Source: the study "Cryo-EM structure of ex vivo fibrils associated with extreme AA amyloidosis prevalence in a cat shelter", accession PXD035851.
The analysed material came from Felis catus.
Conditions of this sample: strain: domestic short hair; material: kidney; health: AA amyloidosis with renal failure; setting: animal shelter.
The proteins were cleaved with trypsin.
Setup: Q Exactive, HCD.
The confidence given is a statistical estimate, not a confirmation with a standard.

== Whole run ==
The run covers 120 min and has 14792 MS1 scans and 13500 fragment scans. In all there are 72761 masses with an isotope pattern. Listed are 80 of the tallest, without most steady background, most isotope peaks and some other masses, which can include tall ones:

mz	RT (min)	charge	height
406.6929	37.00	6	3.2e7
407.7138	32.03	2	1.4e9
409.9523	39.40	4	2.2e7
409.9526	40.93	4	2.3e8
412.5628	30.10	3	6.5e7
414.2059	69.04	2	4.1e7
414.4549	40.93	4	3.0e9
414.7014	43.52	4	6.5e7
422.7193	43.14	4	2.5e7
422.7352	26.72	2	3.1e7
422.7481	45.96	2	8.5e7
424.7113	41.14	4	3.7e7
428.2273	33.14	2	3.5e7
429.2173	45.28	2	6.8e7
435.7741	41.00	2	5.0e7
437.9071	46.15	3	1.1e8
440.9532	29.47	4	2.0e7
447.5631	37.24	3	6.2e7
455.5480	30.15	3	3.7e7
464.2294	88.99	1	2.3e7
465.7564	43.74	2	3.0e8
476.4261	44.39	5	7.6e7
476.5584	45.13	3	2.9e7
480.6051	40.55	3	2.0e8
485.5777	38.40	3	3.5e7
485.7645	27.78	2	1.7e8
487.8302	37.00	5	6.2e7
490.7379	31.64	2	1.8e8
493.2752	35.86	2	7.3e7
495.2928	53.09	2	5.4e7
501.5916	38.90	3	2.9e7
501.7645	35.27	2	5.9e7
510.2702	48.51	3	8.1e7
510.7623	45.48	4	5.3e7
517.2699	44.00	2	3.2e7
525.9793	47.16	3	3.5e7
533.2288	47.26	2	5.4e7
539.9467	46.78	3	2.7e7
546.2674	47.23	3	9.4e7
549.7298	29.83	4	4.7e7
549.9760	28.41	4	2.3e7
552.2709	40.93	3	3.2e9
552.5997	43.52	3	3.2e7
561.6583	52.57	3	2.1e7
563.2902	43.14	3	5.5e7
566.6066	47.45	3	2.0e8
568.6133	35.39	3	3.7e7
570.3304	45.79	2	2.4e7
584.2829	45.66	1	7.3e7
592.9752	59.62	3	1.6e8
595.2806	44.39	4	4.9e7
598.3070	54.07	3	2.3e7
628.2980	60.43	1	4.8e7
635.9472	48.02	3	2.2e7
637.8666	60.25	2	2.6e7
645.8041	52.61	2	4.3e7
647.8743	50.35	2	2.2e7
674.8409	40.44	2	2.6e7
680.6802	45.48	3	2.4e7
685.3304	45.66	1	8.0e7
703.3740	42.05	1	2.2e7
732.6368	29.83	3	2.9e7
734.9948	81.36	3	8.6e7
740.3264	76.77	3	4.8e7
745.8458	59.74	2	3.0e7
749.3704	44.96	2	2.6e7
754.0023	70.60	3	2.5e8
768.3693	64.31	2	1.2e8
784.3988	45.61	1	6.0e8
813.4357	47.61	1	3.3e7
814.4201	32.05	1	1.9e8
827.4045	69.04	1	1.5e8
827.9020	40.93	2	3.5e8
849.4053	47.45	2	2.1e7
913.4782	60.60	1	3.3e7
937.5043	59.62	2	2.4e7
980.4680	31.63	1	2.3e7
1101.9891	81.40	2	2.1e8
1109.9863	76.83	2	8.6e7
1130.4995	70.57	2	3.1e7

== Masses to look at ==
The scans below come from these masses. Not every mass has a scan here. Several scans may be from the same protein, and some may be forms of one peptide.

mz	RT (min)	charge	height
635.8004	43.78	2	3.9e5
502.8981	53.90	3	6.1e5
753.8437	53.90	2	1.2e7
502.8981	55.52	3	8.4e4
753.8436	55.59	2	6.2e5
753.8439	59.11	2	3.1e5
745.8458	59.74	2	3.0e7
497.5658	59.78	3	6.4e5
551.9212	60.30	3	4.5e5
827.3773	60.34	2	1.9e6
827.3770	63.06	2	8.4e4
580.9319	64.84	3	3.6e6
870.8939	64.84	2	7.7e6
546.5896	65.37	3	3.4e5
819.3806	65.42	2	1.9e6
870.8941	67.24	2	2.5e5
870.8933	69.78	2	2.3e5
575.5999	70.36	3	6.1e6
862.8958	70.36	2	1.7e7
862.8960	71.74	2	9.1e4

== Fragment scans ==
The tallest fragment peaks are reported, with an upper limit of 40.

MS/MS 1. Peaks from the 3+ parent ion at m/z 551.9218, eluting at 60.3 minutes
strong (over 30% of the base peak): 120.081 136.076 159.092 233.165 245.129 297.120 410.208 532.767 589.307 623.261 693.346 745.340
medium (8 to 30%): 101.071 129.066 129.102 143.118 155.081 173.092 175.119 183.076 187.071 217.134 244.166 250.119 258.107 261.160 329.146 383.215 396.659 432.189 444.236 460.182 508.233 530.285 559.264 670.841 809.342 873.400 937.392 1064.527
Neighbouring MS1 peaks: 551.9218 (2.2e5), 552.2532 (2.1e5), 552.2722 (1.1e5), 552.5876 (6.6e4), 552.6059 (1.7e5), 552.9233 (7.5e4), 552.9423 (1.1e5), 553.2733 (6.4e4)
Peptide candidates:
  FLGEAAQGAWDM(+15.99)WR 98%
Source protein: Serum amyloid A protein (SAA1, P19707)
Peaks accounted for:
| m/z | ion |
|---|---|
| 101.071 | imm(Q) |
| 120.081 | imm(F) |
| 159.092 | imm(W) |
| 175.119 | y1 |
| 233.165 | a2 |
| 258.107 | int. GEA |
| 261.160 | b2 |
| 329.146 | int. GEAA |
| 396.659 | y5-NH3 2+ |
| 444.236 | y3-CH4SO |
| 508.233 | y3 |
| 559.264 | y4-CH4SO |
| 623.261 | y4 |
| 745.340 | y5-CH4SO |
| 809.342 | y5 |
| 873.400 | y7-CH4SO |
| 937.392 | y7 |

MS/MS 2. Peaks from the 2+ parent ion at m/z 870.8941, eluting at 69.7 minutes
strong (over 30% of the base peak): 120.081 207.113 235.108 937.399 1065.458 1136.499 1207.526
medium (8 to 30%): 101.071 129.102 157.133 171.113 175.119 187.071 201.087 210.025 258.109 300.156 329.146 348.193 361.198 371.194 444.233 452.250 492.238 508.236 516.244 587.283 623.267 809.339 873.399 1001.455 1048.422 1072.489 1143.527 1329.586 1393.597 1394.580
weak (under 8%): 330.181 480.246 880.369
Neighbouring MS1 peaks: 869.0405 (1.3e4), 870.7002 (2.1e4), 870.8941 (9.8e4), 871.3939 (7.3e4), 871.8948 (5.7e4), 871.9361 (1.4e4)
Relative to scan 1, this peptide measures about 87.03 Da heavier. Shared peaks include that scan's y1, y3, y4, y5 and y7. Moved by the same mass: that scan's b2 to 348.193 (b3 here).
Peptide candidates:
  SFLGEAAQGAWDM(+15.99)WR 99%
Source protein: Serum amyloid A protein (SAA1, P19707)
Peaks accounted for:
| m/z | ion |
|---|---|
| 101.071 | imm(Q) |
| 120.081 | imm(F) |
| 171.113 | int. LG |
| 175.119 | y1 |
| 187.071 | int. GE |
| 201.087 | int. EA |
| 207.113 | a2 |
| 235.108 | b2 |
| 258.109 | int. GEA |
| 300.156 | int. LGE |
| 329.146 | int. GEAA |
| 330.181 | b3-H2O |
| 348.193 | b3 |
| 361.198 | y2 |
| 371.194 | int. LGEA |
| 444.233 | y3-CH4SO |
| 508.236 | y3 |
| 516.244 | b5-H2O |
| 587.283 | b6-H2O |
| 623.267 | y4 |
| 809.339 | y5 |
| 873.399 | y7-CH4SO |
| 880.369 | y6 |
| 937.399 | y7 |
| 1001.455 | y8-CH4SO |
| 1048.422 | y8-NH3 |
| 1065.458 | y8 |
| 1072.489 | y9-CH4SO |
| 1136.499 | y9 |
| 1143.527 | y10-CH4SO |
| 1207.526 | y10 |
| 1393.597 | y12 |

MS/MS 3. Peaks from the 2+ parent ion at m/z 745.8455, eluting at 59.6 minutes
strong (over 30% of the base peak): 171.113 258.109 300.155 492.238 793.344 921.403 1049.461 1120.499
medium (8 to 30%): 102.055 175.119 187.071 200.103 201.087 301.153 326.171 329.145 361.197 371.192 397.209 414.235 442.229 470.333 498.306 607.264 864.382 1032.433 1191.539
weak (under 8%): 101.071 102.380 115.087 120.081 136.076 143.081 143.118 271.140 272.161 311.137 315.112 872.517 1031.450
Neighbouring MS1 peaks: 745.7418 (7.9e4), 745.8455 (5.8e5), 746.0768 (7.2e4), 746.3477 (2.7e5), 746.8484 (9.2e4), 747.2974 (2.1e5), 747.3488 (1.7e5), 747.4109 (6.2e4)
Peptide candidates:
  LGEAAQGAWDMWR 99%
Source protein: Serum amyloid A protein (SAA1, P19707)
Peaks accounted for:
| m/z | ion |
|---|---|
| 101.071 | imm(Q) |
| 102.055 | imm(E) |
| 115.087 | int. AA-CO |
| 143.081 | int. AA |
| 143.118 | a2 |
| 171.113 | b2 |
| 175.119 | y1 |
| 187.071 | int. GE |
| 200.103 | int. AQ |
| 201.087 | int. EA |
| 258.109 | int. GEA |
| 271.140 | int. AAQ |
| 272.161 | a3 |
| 300.155 | b3 |
| 329.145 | int. GEAA |
| 361.197 | y2 |
| 371.192 | b4 |
| 414.235 | a5 |
| 442.229 | b5 |
| 492.238 | y3 |
| 607.264 | y4 |
| 793.344 | y5 |
| 864.382 | y6 |
| 921.403 | y7 |
| 1031.450 | y8-H2O |
| 1032.433 | y8-NH3 |
| 1049.461 | y8 |
| 1120.499 | y9 |
| 1191.539 | y10 |

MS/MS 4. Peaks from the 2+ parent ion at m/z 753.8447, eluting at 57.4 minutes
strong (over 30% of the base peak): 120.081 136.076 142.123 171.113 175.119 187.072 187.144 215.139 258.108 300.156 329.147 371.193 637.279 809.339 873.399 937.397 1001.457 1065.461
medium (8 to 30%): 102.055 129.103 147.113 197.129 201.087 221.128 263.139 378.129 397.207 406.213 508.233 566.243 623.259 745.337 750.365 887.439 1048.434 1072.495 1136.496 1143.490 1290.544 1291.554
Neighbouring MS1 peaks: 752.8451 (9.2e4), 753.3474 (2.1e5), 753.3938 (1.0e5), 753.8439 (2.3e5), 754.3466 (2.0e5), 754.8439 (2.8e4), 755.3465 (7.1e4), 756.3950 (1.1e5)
Relative to scan 3, the neutral mass is about 16.00 Da heavier. Shared peaks include that scan's b2, b3, b4 and y1. Moved by the same mass: that scan's y3 to 508.233, y4 to 623.259, y5 to 809.339, y7 to 937.397, y8 to 1065.461.
Peptide candidates:
  LGEAAQGAWDM(+15.99)WR 98%
Source protein: Serum amyloid A protein (SAA1, P19707)
Peaks accounted for:
| m/z | ion |
|---|---|
| 102.055 | imm(E) |
| 171.113 | b2 |
| 175.119 | y1 |
| 258.108 | int. GEA |
| 300.156 | b3 |
| 329.147 | int. GEAA |
| 371.193 | b4 |
| 508.233 | y3 |
| 623.259 | y4 |
| 745.337 | precursor-NH3 2+ |
| 809.339 | y5 |
| 873.399 | y7-CH4SO |
| 937.397 | y7 |
| 1001.457 | y8-CH4SO |
| 1048.434 | y8-NH3 |
| 1065.461 | y8 |
| 1072.495 | y9-CH4SO |
| 1136.496 | y9 |

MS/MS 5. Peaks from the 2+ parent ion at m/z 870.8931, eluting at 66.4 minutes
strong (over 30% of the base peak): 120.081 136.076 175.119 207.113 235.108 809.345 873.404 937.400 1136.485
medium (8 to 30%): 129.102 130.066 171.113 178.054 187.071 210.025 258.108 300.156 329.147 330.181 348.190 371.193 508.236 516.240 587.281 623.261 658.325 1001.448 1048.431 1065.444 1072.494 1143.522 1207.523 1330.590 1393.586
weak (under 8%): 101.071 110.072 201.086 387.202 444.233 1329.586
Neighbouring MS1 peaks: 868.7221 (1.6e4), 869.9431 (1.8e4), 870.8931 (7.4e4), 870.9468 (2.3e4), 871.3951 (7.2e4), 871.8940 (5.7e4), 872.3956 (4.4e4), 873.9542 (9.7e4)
The same precursor as scan 2, but 3 min earlier. Recurring here: that scan's y3, y4, y5, y7, y8, y9, y10 and y12.
Peptide candidates:
  SFLGEAAQGAWDM(+15.99)WR 98%
Source protein: Serum amyloid A protein (SAA1, P19707)
Peaks accounted for:
| m/z | ion |
|---|---|
| 101.071 | imm(Q) |
| 120.081 | imm(F) |
| 171.113 | int. LG |
| 175.119 | y1 |
| 187.071 | int. GE |
| 201.086 | int. EA |
| 207.113 | a2 |
| 235.108 | b2 |
| 258.108 | int. GEA |
| 300.156 | int. LGE |
| 329.147 | int. GEAA |
| 330.181 | b3-H2O |
| 348.190 | b3 |
| 371.193 | int. LGEA |
| 387.202 | b4-H2O |
| 444.233 | y3-CH4SO |
| 508.236 | y3 |
| 516.240 | b5-H2O |
| 587.281 | b6-H2O |
| 623.261 | y4 |
| 658.325 | b7-H2O |
| 809.345 | y5 |
| 873.404 | y7-CH4SO |
| 937.400 | y7 |
| 1048.431 | y8-NH3 |
| 1065.444 | y8 |
| 1072.494 | y9-CH4SO |
| 1136.485 | y9 |
| 1207.523 | y10 |
| 1393.586 | y12 |

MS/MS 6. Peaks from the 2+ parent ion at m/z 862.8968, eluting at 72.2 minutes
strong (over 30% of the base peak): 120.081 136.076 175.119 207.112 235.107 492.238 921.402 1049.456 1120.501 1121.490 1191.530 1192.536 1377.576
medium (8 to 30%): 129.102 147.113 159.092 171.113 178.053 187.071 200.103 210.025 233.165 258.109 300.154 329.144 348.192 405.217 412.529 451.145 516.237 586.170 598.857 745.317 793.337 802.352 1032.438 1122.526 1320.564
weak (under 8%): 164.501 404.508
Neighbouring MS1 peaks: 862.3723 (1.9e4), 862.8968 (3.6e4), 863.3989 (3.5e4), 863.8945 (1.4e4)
Relative to scan 5, the neutral mass is about 15.99 Da lighter. The peaks in common include that scan's b2, b3 and y1. Moved by the same mass: that scan's y3 to 492.238, y5 to 793.337, y7 to 921.402, y8 to 1049.456, y9 to 1120.501.
Peptide candidates:
  SFLGEAAQGAWDMWR 99%
Source protein: Serum amyloid A protein (SAA1, P19707)
Peaks accounted for:
| m/z | ion |
|---|---|
| 120.081 | imm(F) |
| 159.092 | imm(W) |
| 171.113 | int. LG |
| 175.119 | y1 |
| 187.071 | int. GE |
| 200.103 | int. AQ |
| 207.112 | a2 |
| 235.107 | b2 |
| 258.109 | int. GEA |
| 300.154 | int. LGE |
| 329.144 | int. GEAA |
| 348.192 | b3 |
| 405.217 | b4 |
| 492.238 | y3 |
| 516.237 | b5-H2O |
| 793.337 | y5 |
| 921.402 | y7 |
| 1032.438 | y8-NH3 |
| 1049.456 | y8 |
| 1120.501 | y9 |
| 1191.530 | y10 |
| 1192.536 | y10 isotope |
| 1320.564 | y11 |
| 1377.576 | y12 |

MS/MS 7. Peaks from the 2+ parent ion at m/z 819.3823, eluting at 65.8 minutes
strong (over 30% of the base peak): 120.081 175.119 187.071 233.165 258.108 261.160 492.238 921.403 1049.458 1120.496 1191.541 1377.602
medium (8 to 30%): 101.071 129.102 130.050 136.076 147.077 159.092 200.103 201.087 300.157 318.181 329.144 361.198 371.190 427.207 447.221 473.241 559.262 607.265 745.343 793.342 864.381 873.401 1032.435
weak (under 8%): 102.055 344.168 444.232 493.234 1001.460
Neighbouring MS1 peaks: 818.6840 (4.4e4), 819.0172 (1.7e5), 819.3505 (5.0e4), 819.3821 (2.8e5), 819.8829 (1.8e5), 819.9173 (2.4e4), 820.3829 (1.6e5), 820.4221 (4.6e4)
Relative to scan 1, the neutral mass is about 15.99 Da lighter. The peaks in common include that scan's b2 and y1. Shifted by that mass: scan 1's y3 to 492.238, y4 to 607.265, y5 to 793.342, y7 to 921.403.
Peptide candidates:
  FLGEAAQGAWDMWR 99%
Source protein: Serum amyloid A protein (SAA1, P19707)
Peaks accounted for:
| m/z | ion |
|---|---|
| 101.071 | imm(Q) |
| 102.055 | imm(E) |
| 120.081 | imm(F) |
| 159.092 | imm(W) |
| 175.119 | y1 |
| 187.071 | int. GE |
| 200.103 | int. AQ |
| 201.087 | int. EA |
| 233.165 | a2 |
| 258.108 | int. GEA |
| 261.160 | b2 |
| 300.157 | int. LGE |
| 318.181 | b3 |
| 329.144 | int. GEAA |
| 344.168 | y2-NH3 |
| 361.198 | y2 |
| 371.190 | int. LGEA |
| 447.221 | b4 |
| 492.238 | y3 |
| 607.265 | y4 |
| 793.342 | y5 |
| 864.381 | y6 |
| 921.403 | y7 |
| 1032.435 | y8-NH3 |
| 1049.458 | y8 |
| 1120.496 | y9 |
| 1191.541 | y10 |
| 1377.602 | y12 |

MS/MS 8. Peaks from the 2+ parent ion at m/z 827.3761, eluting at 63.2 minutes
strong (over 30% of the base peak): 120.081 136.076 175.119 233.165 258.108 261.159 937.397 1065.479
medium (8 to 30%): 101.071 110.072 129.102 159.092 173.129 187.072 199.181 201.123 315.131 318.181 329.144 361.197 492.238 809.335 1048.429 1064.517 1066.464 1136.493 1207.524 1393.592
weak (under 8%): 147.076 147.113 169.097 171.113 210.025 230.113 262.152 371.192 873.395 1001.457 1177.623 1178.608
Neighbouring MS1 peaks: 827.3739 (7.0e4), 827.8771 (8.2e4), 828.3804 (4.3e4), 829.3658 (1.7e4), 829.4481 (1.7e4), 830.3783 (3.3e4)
The same neutral mass as scan 1, at another charge, but 3 min later. Recurring here: scan 1's b2, y1, y5 and y7.
Peptide candidates:
  FLGEAAQGAWDM(+15.99)WR 60%
  FLGEAAQGAW(+15.99)DMWR 40%
These differ only in where the modification sits.
Source protein: Serum amyloid A protein (SAA1, P19707)
Peaks accounted for (best match):
| m/z | ion |
|---|---|
| 101.071 | imm(Q) |
| 120.081 | imm(F) |
| 159.092 | imm(W) |
| 171.113 | int. LG |
| 175.119 | y1 |
| 187.072 | int. GE |
| 233.165 | a2 |
| 258.108 | int. GEA |
| 261.159 | b2 |
| 318.181 | b3 |
| 329.144 | int. GEAA |
| 361.197 | y2 |
| 371.192 | int. LGEA |
| 809.335 | y5 |
| 873.395 | y7-CH4SO |
| 937.397 | y7 |
| 1001.457 | y8-CH4SO |
| 1048.429 | y8-NH3 |
| 1136.493 | y9 |
| 1207.524 | y10 |
| 1393.592 | y12 |

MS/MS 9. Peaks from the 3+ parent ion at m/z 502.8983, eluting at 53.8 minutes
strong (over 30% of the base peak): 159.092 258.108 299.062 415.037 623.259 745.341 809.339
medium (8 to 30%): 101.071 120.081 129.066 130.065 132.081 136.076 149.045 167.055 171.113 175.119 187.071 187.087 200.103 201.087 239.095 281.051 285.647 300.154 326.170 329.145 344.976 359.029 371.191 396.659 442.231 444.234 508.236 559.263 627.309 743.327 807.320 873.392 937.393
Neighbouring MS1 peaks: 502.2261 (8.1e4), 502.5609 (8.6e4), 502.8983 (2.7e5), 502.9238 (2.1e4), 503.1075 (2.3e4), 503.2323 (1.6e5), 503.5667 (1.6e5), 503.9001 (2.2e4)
Same neutral mass as scan 4, in a different charge state, but 4 min earlier. Recurring here: scan 4's b2, b3, b4, y1, y3, y4, y5 and y7.
Peptide candidates:
  LGEAAQGAWDM(+15.99)WR 98%
Source protein: Serum amyloid A protein (SAA1, P19707)
Peaks accounted for:
| m/z | ion |
|---|---|
| 101.071 | imm(Q) |
| 159.092 | imm(W) |
| 171.113 | b2 |
| 175.119 | y1 |
| 258.108 | int. GEA |
| 300.154 | b3 |
| 329.145 | int. GEAA |
| 371.191 | b4 |
| 396.659 | y5-NH3 2+ |
| 442.231 | b5 |
| 444.234 | y3-CH4SO |
| 508.236 | y3 |
| 559.263 | y4-CH4SO |
| 623.259 | y4 |
| 627.309 | b7 |
| 745.341 | y5-CH4SO |
| 809.339 | y5 |
| 937.393 | y7 |

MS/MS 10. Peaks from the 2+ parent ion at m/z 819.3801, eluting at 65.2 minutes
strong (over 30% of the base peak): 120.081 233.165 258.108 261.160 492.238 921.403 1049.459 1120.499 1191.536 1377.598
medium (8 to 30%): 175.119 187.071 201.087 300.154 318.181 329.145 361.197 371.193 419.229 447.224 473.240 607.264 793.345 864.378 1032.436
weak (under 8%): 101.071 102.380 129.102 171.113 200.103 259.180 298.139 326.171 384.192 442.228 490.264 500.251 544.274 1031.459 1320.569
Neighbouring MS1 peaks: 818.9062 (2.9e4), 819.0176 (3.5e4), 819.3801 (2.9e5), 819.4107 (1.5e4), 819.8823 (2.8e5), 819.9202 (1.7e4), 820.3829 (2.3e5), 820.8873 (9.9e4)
The same precursor as scan 7. The peaks in common include scan 7's y4, y5, y6, y7, y8, y9, y10 and y12.
Peptide candidates:
  FLGEAAQGAWDMWR 99%
Source protein: Serum amyloid A protein (SAA1, P19707)
Peaks accounted for:
| m/z | ion |
|---|---|
| 101.071 | imm(Q) |
| 120.081 | imm(F) |
| 171.113 | int. LG |
| 175.119 | y1 |
| 187.071 | int. GE |
| 200.103 | int. AQ |
| 201.087 | int. EA |
| 233.165 | a2 |
| 258.108 | int. GEA |
| 261.160 | b2 |
| 300.154 | int. LGE |
| 318.181 | b3 |
| 329.145 | int. GEAA |
| 361.197 | y2 |
| 371.193 | int. LGEA |
| 419.229 | a4 |
| 447.224 | b4 |
| 492.238 | y3 |
| 500.251 | b5-H2O |
| 607.264 | y4 |
| 793.345 | y5 |
| 864.378 | y6 |
| 921.403 | y7 |
| 1031.459 | y8-H2O |
| 1032.436 | y8-NH3 |
| 1049.459 | y8 |
| 1120.499 | y9 |
| 1191.536 | y10 |
| 1320.569 | y11 |
| 1377.598 | y12 |

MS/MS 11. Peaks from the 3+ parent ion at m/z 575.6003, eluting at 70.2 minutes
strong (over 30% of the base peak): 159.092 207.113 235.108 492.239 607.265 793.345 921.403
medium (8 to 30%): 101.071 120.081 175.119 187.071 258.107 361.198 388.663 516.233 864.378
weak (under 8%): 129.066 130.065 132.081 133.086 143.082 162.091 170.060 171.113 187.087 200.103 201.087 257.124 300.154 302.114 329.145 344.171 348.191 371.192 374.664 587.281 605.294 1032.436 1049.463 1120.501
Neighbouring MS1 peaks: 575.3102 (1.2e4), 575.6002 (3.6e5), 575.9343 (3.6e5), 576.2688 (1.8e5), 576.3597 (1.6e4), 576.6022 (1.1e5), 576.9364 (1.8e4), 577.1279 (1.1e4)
Same neutral mass as scan 6, in a different charge state, but 2 min earlier. Shared peaks include scan 6's b2, b3, y1, y3, y5, y7, y8 and y9.
Peptide candidates:
  SFLGEAAQGAWDMWR 99%
Source protein: Serum amyloid A protein (SAA1, P19707)
Peaks accounted for:
| m/z | ion |
|---|---|
| 101.071 | imm(Q) |
| 120.081 | imm(F) |
| 129.066 | int. GA |
| 143.082 | int. AA |
| 159.092 | imm(W) |
| 171.113 | int. LG |
| 175.119 | y1 |
| 187.071 | int. GE |
| 200.103 | int. AQ |
| 201.087 | int. EA |
| 207.113 | a2 |
| 235.108 | b2 |
| 257.124 | int. AQG |
| 258.107 | int. GEA |
| 300.154 | int. LGE |
| 302.114 | int. WD |
| 329.145 | int. GEAA |
| 344.171 | y2-NH3 |
| 348.191 | b3 |
| 361.198 | y2 |
| 371.192 | int. LGEA |
| 388.663 | y5-NH3 2+ |
| 492.239 | y3 |
| 516.233 | y8-H2O 2+ |
| 587.281 | b6-H2O |
| 605.294 | b6 |
| 607.265 | y4 |
| 793.345 | y5 |
| 864.378 | y6 |
| 921.403 | y7 |
| 1032.436 | y8-NH3 |
| 1049.463 | y8 |
| 1120.501 | y9 |

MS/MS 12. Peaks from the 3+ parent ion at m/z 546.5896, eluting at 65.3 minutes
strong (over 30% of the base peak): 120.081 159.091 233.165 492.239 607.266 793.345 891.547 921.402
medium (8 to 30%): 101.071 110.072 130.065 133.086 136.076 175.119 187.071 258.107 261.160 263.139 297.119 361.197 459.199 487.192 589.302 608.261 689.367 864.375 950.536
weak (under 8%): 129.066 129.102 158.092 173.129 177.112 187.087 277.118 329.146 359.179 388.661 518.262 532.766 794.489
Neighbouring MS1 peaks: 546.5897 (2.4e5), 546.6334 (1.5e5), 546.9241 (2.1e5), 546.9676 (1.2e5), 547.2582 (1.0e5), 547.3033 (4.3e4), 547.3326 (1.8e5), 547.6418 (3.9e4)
The same neutral mass as scan 10, at another charge and at about the same time. The peaks in common include that scan's b2, y1, y2, y3, y4, y5, y6 and y7.
Peptide candidates:
  FLGEAAQGAWDMWR 99%
Source protein: Serum amyloid A protein (SAA1, P19707)
Peaks accounted for:
| m/z | ion |
|---|---|
| 101.071 | imm(Q) |
| 120.081 | imm(F) |
| 129.066 | int. GA |
| 158.092 | y1-NH3 |
| 159.091 | imm(W) |
| 175.119 | y1 |
| 187.071 | int. GE |
| 233.165 | a2 |
| 258.107 | int. GEA |
| 261.160 | b2 |
| 329.146 | int. GEAA |
| 361.197 | y2 |
| 388.661 | y5-NH3 2+ |
| 492.239 | y3 |
| 518.262 | b5 |
| 589.302 | b6 |
| 607.266 | y4 |
| 793.345 | y5 |
| 864.375 | y6 |
| 921.402 | y7 |

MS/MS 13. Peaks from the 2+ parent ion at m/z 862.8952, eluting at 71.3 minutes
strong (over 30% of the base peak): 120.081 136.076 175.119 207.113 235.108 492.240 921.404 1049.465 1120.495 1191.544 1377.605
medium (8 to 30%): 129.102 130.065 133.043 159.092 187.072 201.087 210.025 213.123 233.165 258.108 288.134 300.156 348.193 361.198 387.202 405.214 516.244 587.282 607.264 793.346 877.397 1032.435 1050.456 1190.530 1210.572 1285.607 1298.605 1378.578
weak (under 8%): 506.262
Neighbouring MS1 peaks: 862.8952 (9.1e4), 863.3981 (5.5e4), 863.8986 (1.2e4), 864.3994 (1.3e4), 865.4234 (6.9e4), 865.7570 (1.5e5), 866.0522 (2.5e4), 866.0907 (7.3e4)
Same precursor as scan 6. The peaks in common include that scan's y1, y3, y5, y7, y8, y9, y10 and y12.
Peptide candidates:
  SFLGEAAQGAWDMWR 99%
Source protein: Serum amyloid A protein (SAA1, P19707)
Peaks accounted for:
| m/z | ion |
|---|---|
| 120.081 | imm(F) |
| 159.092 | imm(W) |
| 175.119 | y1 |
| 187.072 | int. GE |
| 201.087 | int. EA |
| 207.113 | a2 |
| 235.108 | b2 |
| 258.108 | int. GEA |
| 300.156 | int. LGE |
| 348.193 | b3 |
| 361.198 | y2 |
| 387.202 | b4-H2O |
| 405.214 | b4 |
| 492.240 | y3 |
| 516.244 | b5-H2O |
| 587.282 | b6-H2O |
| 607.264 | y4 |
| 793.346 | y5 |
| 921.404 | y7 |
| 1032.435 | y8-NH3 |
| 1049.465 | y8 |
| 1120.495 | y9 |
| 1191.544 | y10 |
| 1377.605 | y12 |

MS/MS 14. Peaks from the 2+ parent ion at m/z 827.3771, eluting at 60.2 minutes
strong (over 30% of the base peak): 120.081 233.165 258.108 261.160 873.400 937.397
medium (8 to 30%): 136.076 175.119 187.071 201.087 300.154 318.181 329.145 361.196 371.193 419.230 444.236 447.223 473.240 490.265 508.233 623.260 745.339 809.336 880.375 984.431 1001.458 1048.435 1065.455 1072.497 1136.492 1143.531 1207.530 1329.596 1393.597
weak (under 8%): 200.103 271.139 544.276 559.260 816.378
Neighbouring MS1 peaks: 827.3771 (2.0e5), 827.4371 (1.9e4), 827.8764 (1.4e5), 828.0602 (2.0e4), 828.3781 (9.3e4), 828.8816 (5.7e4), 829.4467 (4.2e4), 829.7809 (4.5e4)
Same neutral mass as scan 1, in a different charge state and at about the same time. Shared peaks include scan 1's b2, y1, y3, y4, y5 and y7.
Peptide candidates:
  FLGEAAQGAWDM(+15.99)WR 99%
Source protein: Serum amyloid A protein (SAA1, P19707)
Peaks accounted for:
| m/z | ion |
|---|---|
| 120.081 | imm(F) |
| 175.119 | y1 |
| 187.071 | int. GE |
| 200.103 | int. AQ |
| 201.087 | int. EA |
| 233.165 | a2 |
| 258.108 | int. GEA |
| 261.160 | b2 |
| 271.139 | int. AAQ |
| 300.154 | int. LGE |
| 318.181 | b3 |
| 329.145 | int. GEAA |
| 361.196 | y2 |
| 371.193 | int. LGEA |
| 419.230 | a4 |
| 444.236 | y3-CH4SO |
| 447.223 | b4 |
| 508.233 | y3 |
| 559.260 | y4-CH4SO |
| 623.260 | y4 |
| 745.339 | y5-CH4SO |
| 809.336 | y5 |
| 816.378 | y6-CH4SO |
| 873.400 | y7-CH4SO |
| 880.375 | y6 |
| 937.397 | y7 |
| 1001.458 | y8-CH4SO |
| 1048.435 | y8-NH3 |
| 1065.455 | y8 |
| 1072.497 | y9-CH4SO |
| 1136.492 | y9 |
| 1143.531 | y10-CH4SO |
| 1207.530 | y10 |
| 1329.596 | y12-CH4SO |
| 1393.597 | y12 |

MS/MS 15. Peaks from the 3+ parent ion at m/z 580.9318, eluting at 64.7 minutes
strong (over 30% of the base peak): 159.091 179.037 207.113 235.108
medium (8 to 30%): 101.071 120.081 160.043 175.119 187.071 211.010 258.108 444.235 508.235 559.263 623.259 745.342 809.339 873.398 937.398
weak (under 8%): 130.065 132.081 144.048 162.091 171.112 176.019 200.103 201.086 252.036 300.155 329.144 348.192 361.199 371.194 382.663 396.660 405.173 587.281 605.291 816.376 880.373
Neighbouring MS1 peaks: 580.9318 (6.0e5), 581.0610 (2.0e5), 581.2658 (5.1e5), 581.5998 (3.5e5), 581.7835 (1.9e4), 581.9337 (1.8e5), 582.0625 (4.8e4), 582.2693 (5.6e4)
The same neutral mass as scan 2, at another charge, but 5 min earlier. Recurring here: that scan's b3, y1, y2, y3, y4, y5, y6 and y7.
Peptide candidates:
  SFLGEAAQGAWDM(+15.99)WR 99%
Source protein: Serum amyloid A protein (SAA1, P19707)
Peaks accounted for:
| m/z | ion |
|---|---|
| 101.071 | imm(Q) |
| 120.081 | imm(F) |
| 159.091 | imm(W) |
| 171.112 | int. LG |
| 175.119 | y1 |
| 187.071 | int. GE |
| 200.103 | int. AQ |
| 201.086 | int. EA |
| 207.113 | a2 |
| 235.108 | b2 |
| 258.108 | int. GEA |
| 300.155 | int. LGE |
| 329.144 | int. GEAA |
| 348.192 | b3 |
| 361.199 | y2 |
| 371.194 | int. LGEA |
| 396.660 | y5-NH3 2+ |
| 405.173 | y5 2+ |
| 444.235 | y3-CH4SO |
| 508.235 | y3 |
| 559.263 | y4-CH4SO |
| 587.281 | b6-H2O |
| 605.291 | b6 |
| 623.259 | y4 |
| 745.342 | y5-CH4SO |
| 809.339 | y5 |
| 816.376 | y6-CH4SO |
| 873.398 | y7-CH4SO |
| 880.373 | y6 |
| 937.398 | y7 |

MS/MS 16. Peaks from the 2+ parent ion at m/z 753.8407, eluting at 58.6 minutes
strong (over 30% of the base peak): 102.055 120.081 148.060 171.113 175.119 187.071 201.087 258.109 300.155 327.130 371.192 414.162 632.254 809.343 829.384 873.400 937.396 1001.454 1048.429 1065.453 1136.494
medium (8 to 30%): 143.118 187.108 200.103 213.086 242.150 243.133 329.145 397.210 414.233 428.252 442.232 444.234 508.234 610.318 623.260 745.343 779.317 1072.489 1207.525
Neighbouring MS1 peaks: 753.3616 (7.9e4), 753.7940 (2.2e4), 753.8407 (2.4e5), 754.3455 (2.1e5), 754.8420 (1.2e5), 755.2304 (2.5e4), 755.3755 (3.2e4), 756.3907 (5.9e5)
The same neutral mass as scan 9, at another charge, but 5 min later. Shared peaks include that scan's b3, b4, b5, y1, y3, y4, y5 and y7.
Peptide candidates:
  LGEAAQGAWDM(+15.99)WR 98%
Source protein: Serum amyloid A protein (SAA1, P19707)
Peaks accounted for:
| m/z | ion |
|---|---|
| 102.055 | imm(E) |
| 143.118 | a2 |
| 171.113 | b2 |
| 175.119 | y1 |
| 258.109 | int. GEA |
| 300.155 | b3 |
| 329.145 | int. GEAA |
| 371.192 | b4 |
| 414.233 | a5 |
| 442.232 | b5 |
| 444.234 | y3-CH4SO |
| 508.234 | y3 |
| 623.260 | y4 |
| 745.343 | y5-CH4SO |
| 809.343 | y5 |
| 873.400 | y7-CH4SO |
| 937.396 | y7 |
| 1001.454 | y8-CH4SO |
| 1048.429 | y8-NH3 |
| 1065.453 | y8 |
| 1072.489 | y9-CH4SO |
| 1136.494 | y9 |
| 1207.525 | y10 |

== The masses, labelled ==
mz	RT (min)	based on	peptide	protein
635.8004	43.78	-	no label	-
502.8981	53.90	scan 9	LGEAAQGAWDM(+15.99)WR	SAA1
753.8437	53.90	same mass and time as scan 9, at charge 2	LGEAAQGAWDM(+15.99)WR	SAA1
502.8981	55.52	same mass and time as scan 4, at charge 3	LGEAAQGAWDM(+15.99)WR	SAA1
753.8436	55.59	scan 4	LGEAAQGAWDM(+15.99)WR	SAA1
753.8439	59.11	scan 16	LGEAAQGAWDM(+15.99)WR	SAA1
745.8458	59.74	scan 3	LGEAAQGAWDMWR	SAA1
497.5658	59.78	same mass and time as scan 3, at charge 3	LGEAAQGAWDMWR	SAA1
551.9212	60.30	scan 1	FLGEAAQGAWDM(+15.99)WR	SAA1
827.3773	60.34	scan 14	FLGEAAQGAWDM(+15.99)WR	SAA1
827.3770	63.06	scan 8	FLGEAAQGAWDM(+15.99)WR (site uncertain)	SAA1
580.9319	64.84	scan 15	SFLGEAAQGAWDM(+15.99)WR	SAA1
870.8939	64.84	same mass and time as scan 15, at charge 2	SFLGEAAQGAWDM(+15.99)WR	SAA1
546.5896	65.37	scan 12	FLGEAAQGAWDMWR	SAA1
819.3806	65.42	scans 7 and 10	FLGEAAQGAWDMWR	SAA1
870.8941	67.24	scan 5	SFLGEAAQGAWDM(+15.99)WR	SAA1
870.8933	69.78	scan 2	SFLGEAAQGAWDM(+15.99)WR	SAA1
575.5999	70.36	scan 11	SFLGEAAQGAWDMWR	SAA1
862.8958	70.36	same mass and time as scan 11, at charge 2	SFLGEAAQGAWDMWR	SAA1
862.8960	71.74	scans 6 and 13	SFLGEAAQGAWDMWR	SAA1

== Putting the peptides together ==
- Scans 1, 2, 3, 4, 5, 6, 7, 8, 9, 10, 11, 12, 13, 14, 15 and 16: 3 peptides of Serum amyloid A protein (SAA1, P19707). These scans cover residues 22-36 of its 129 residues.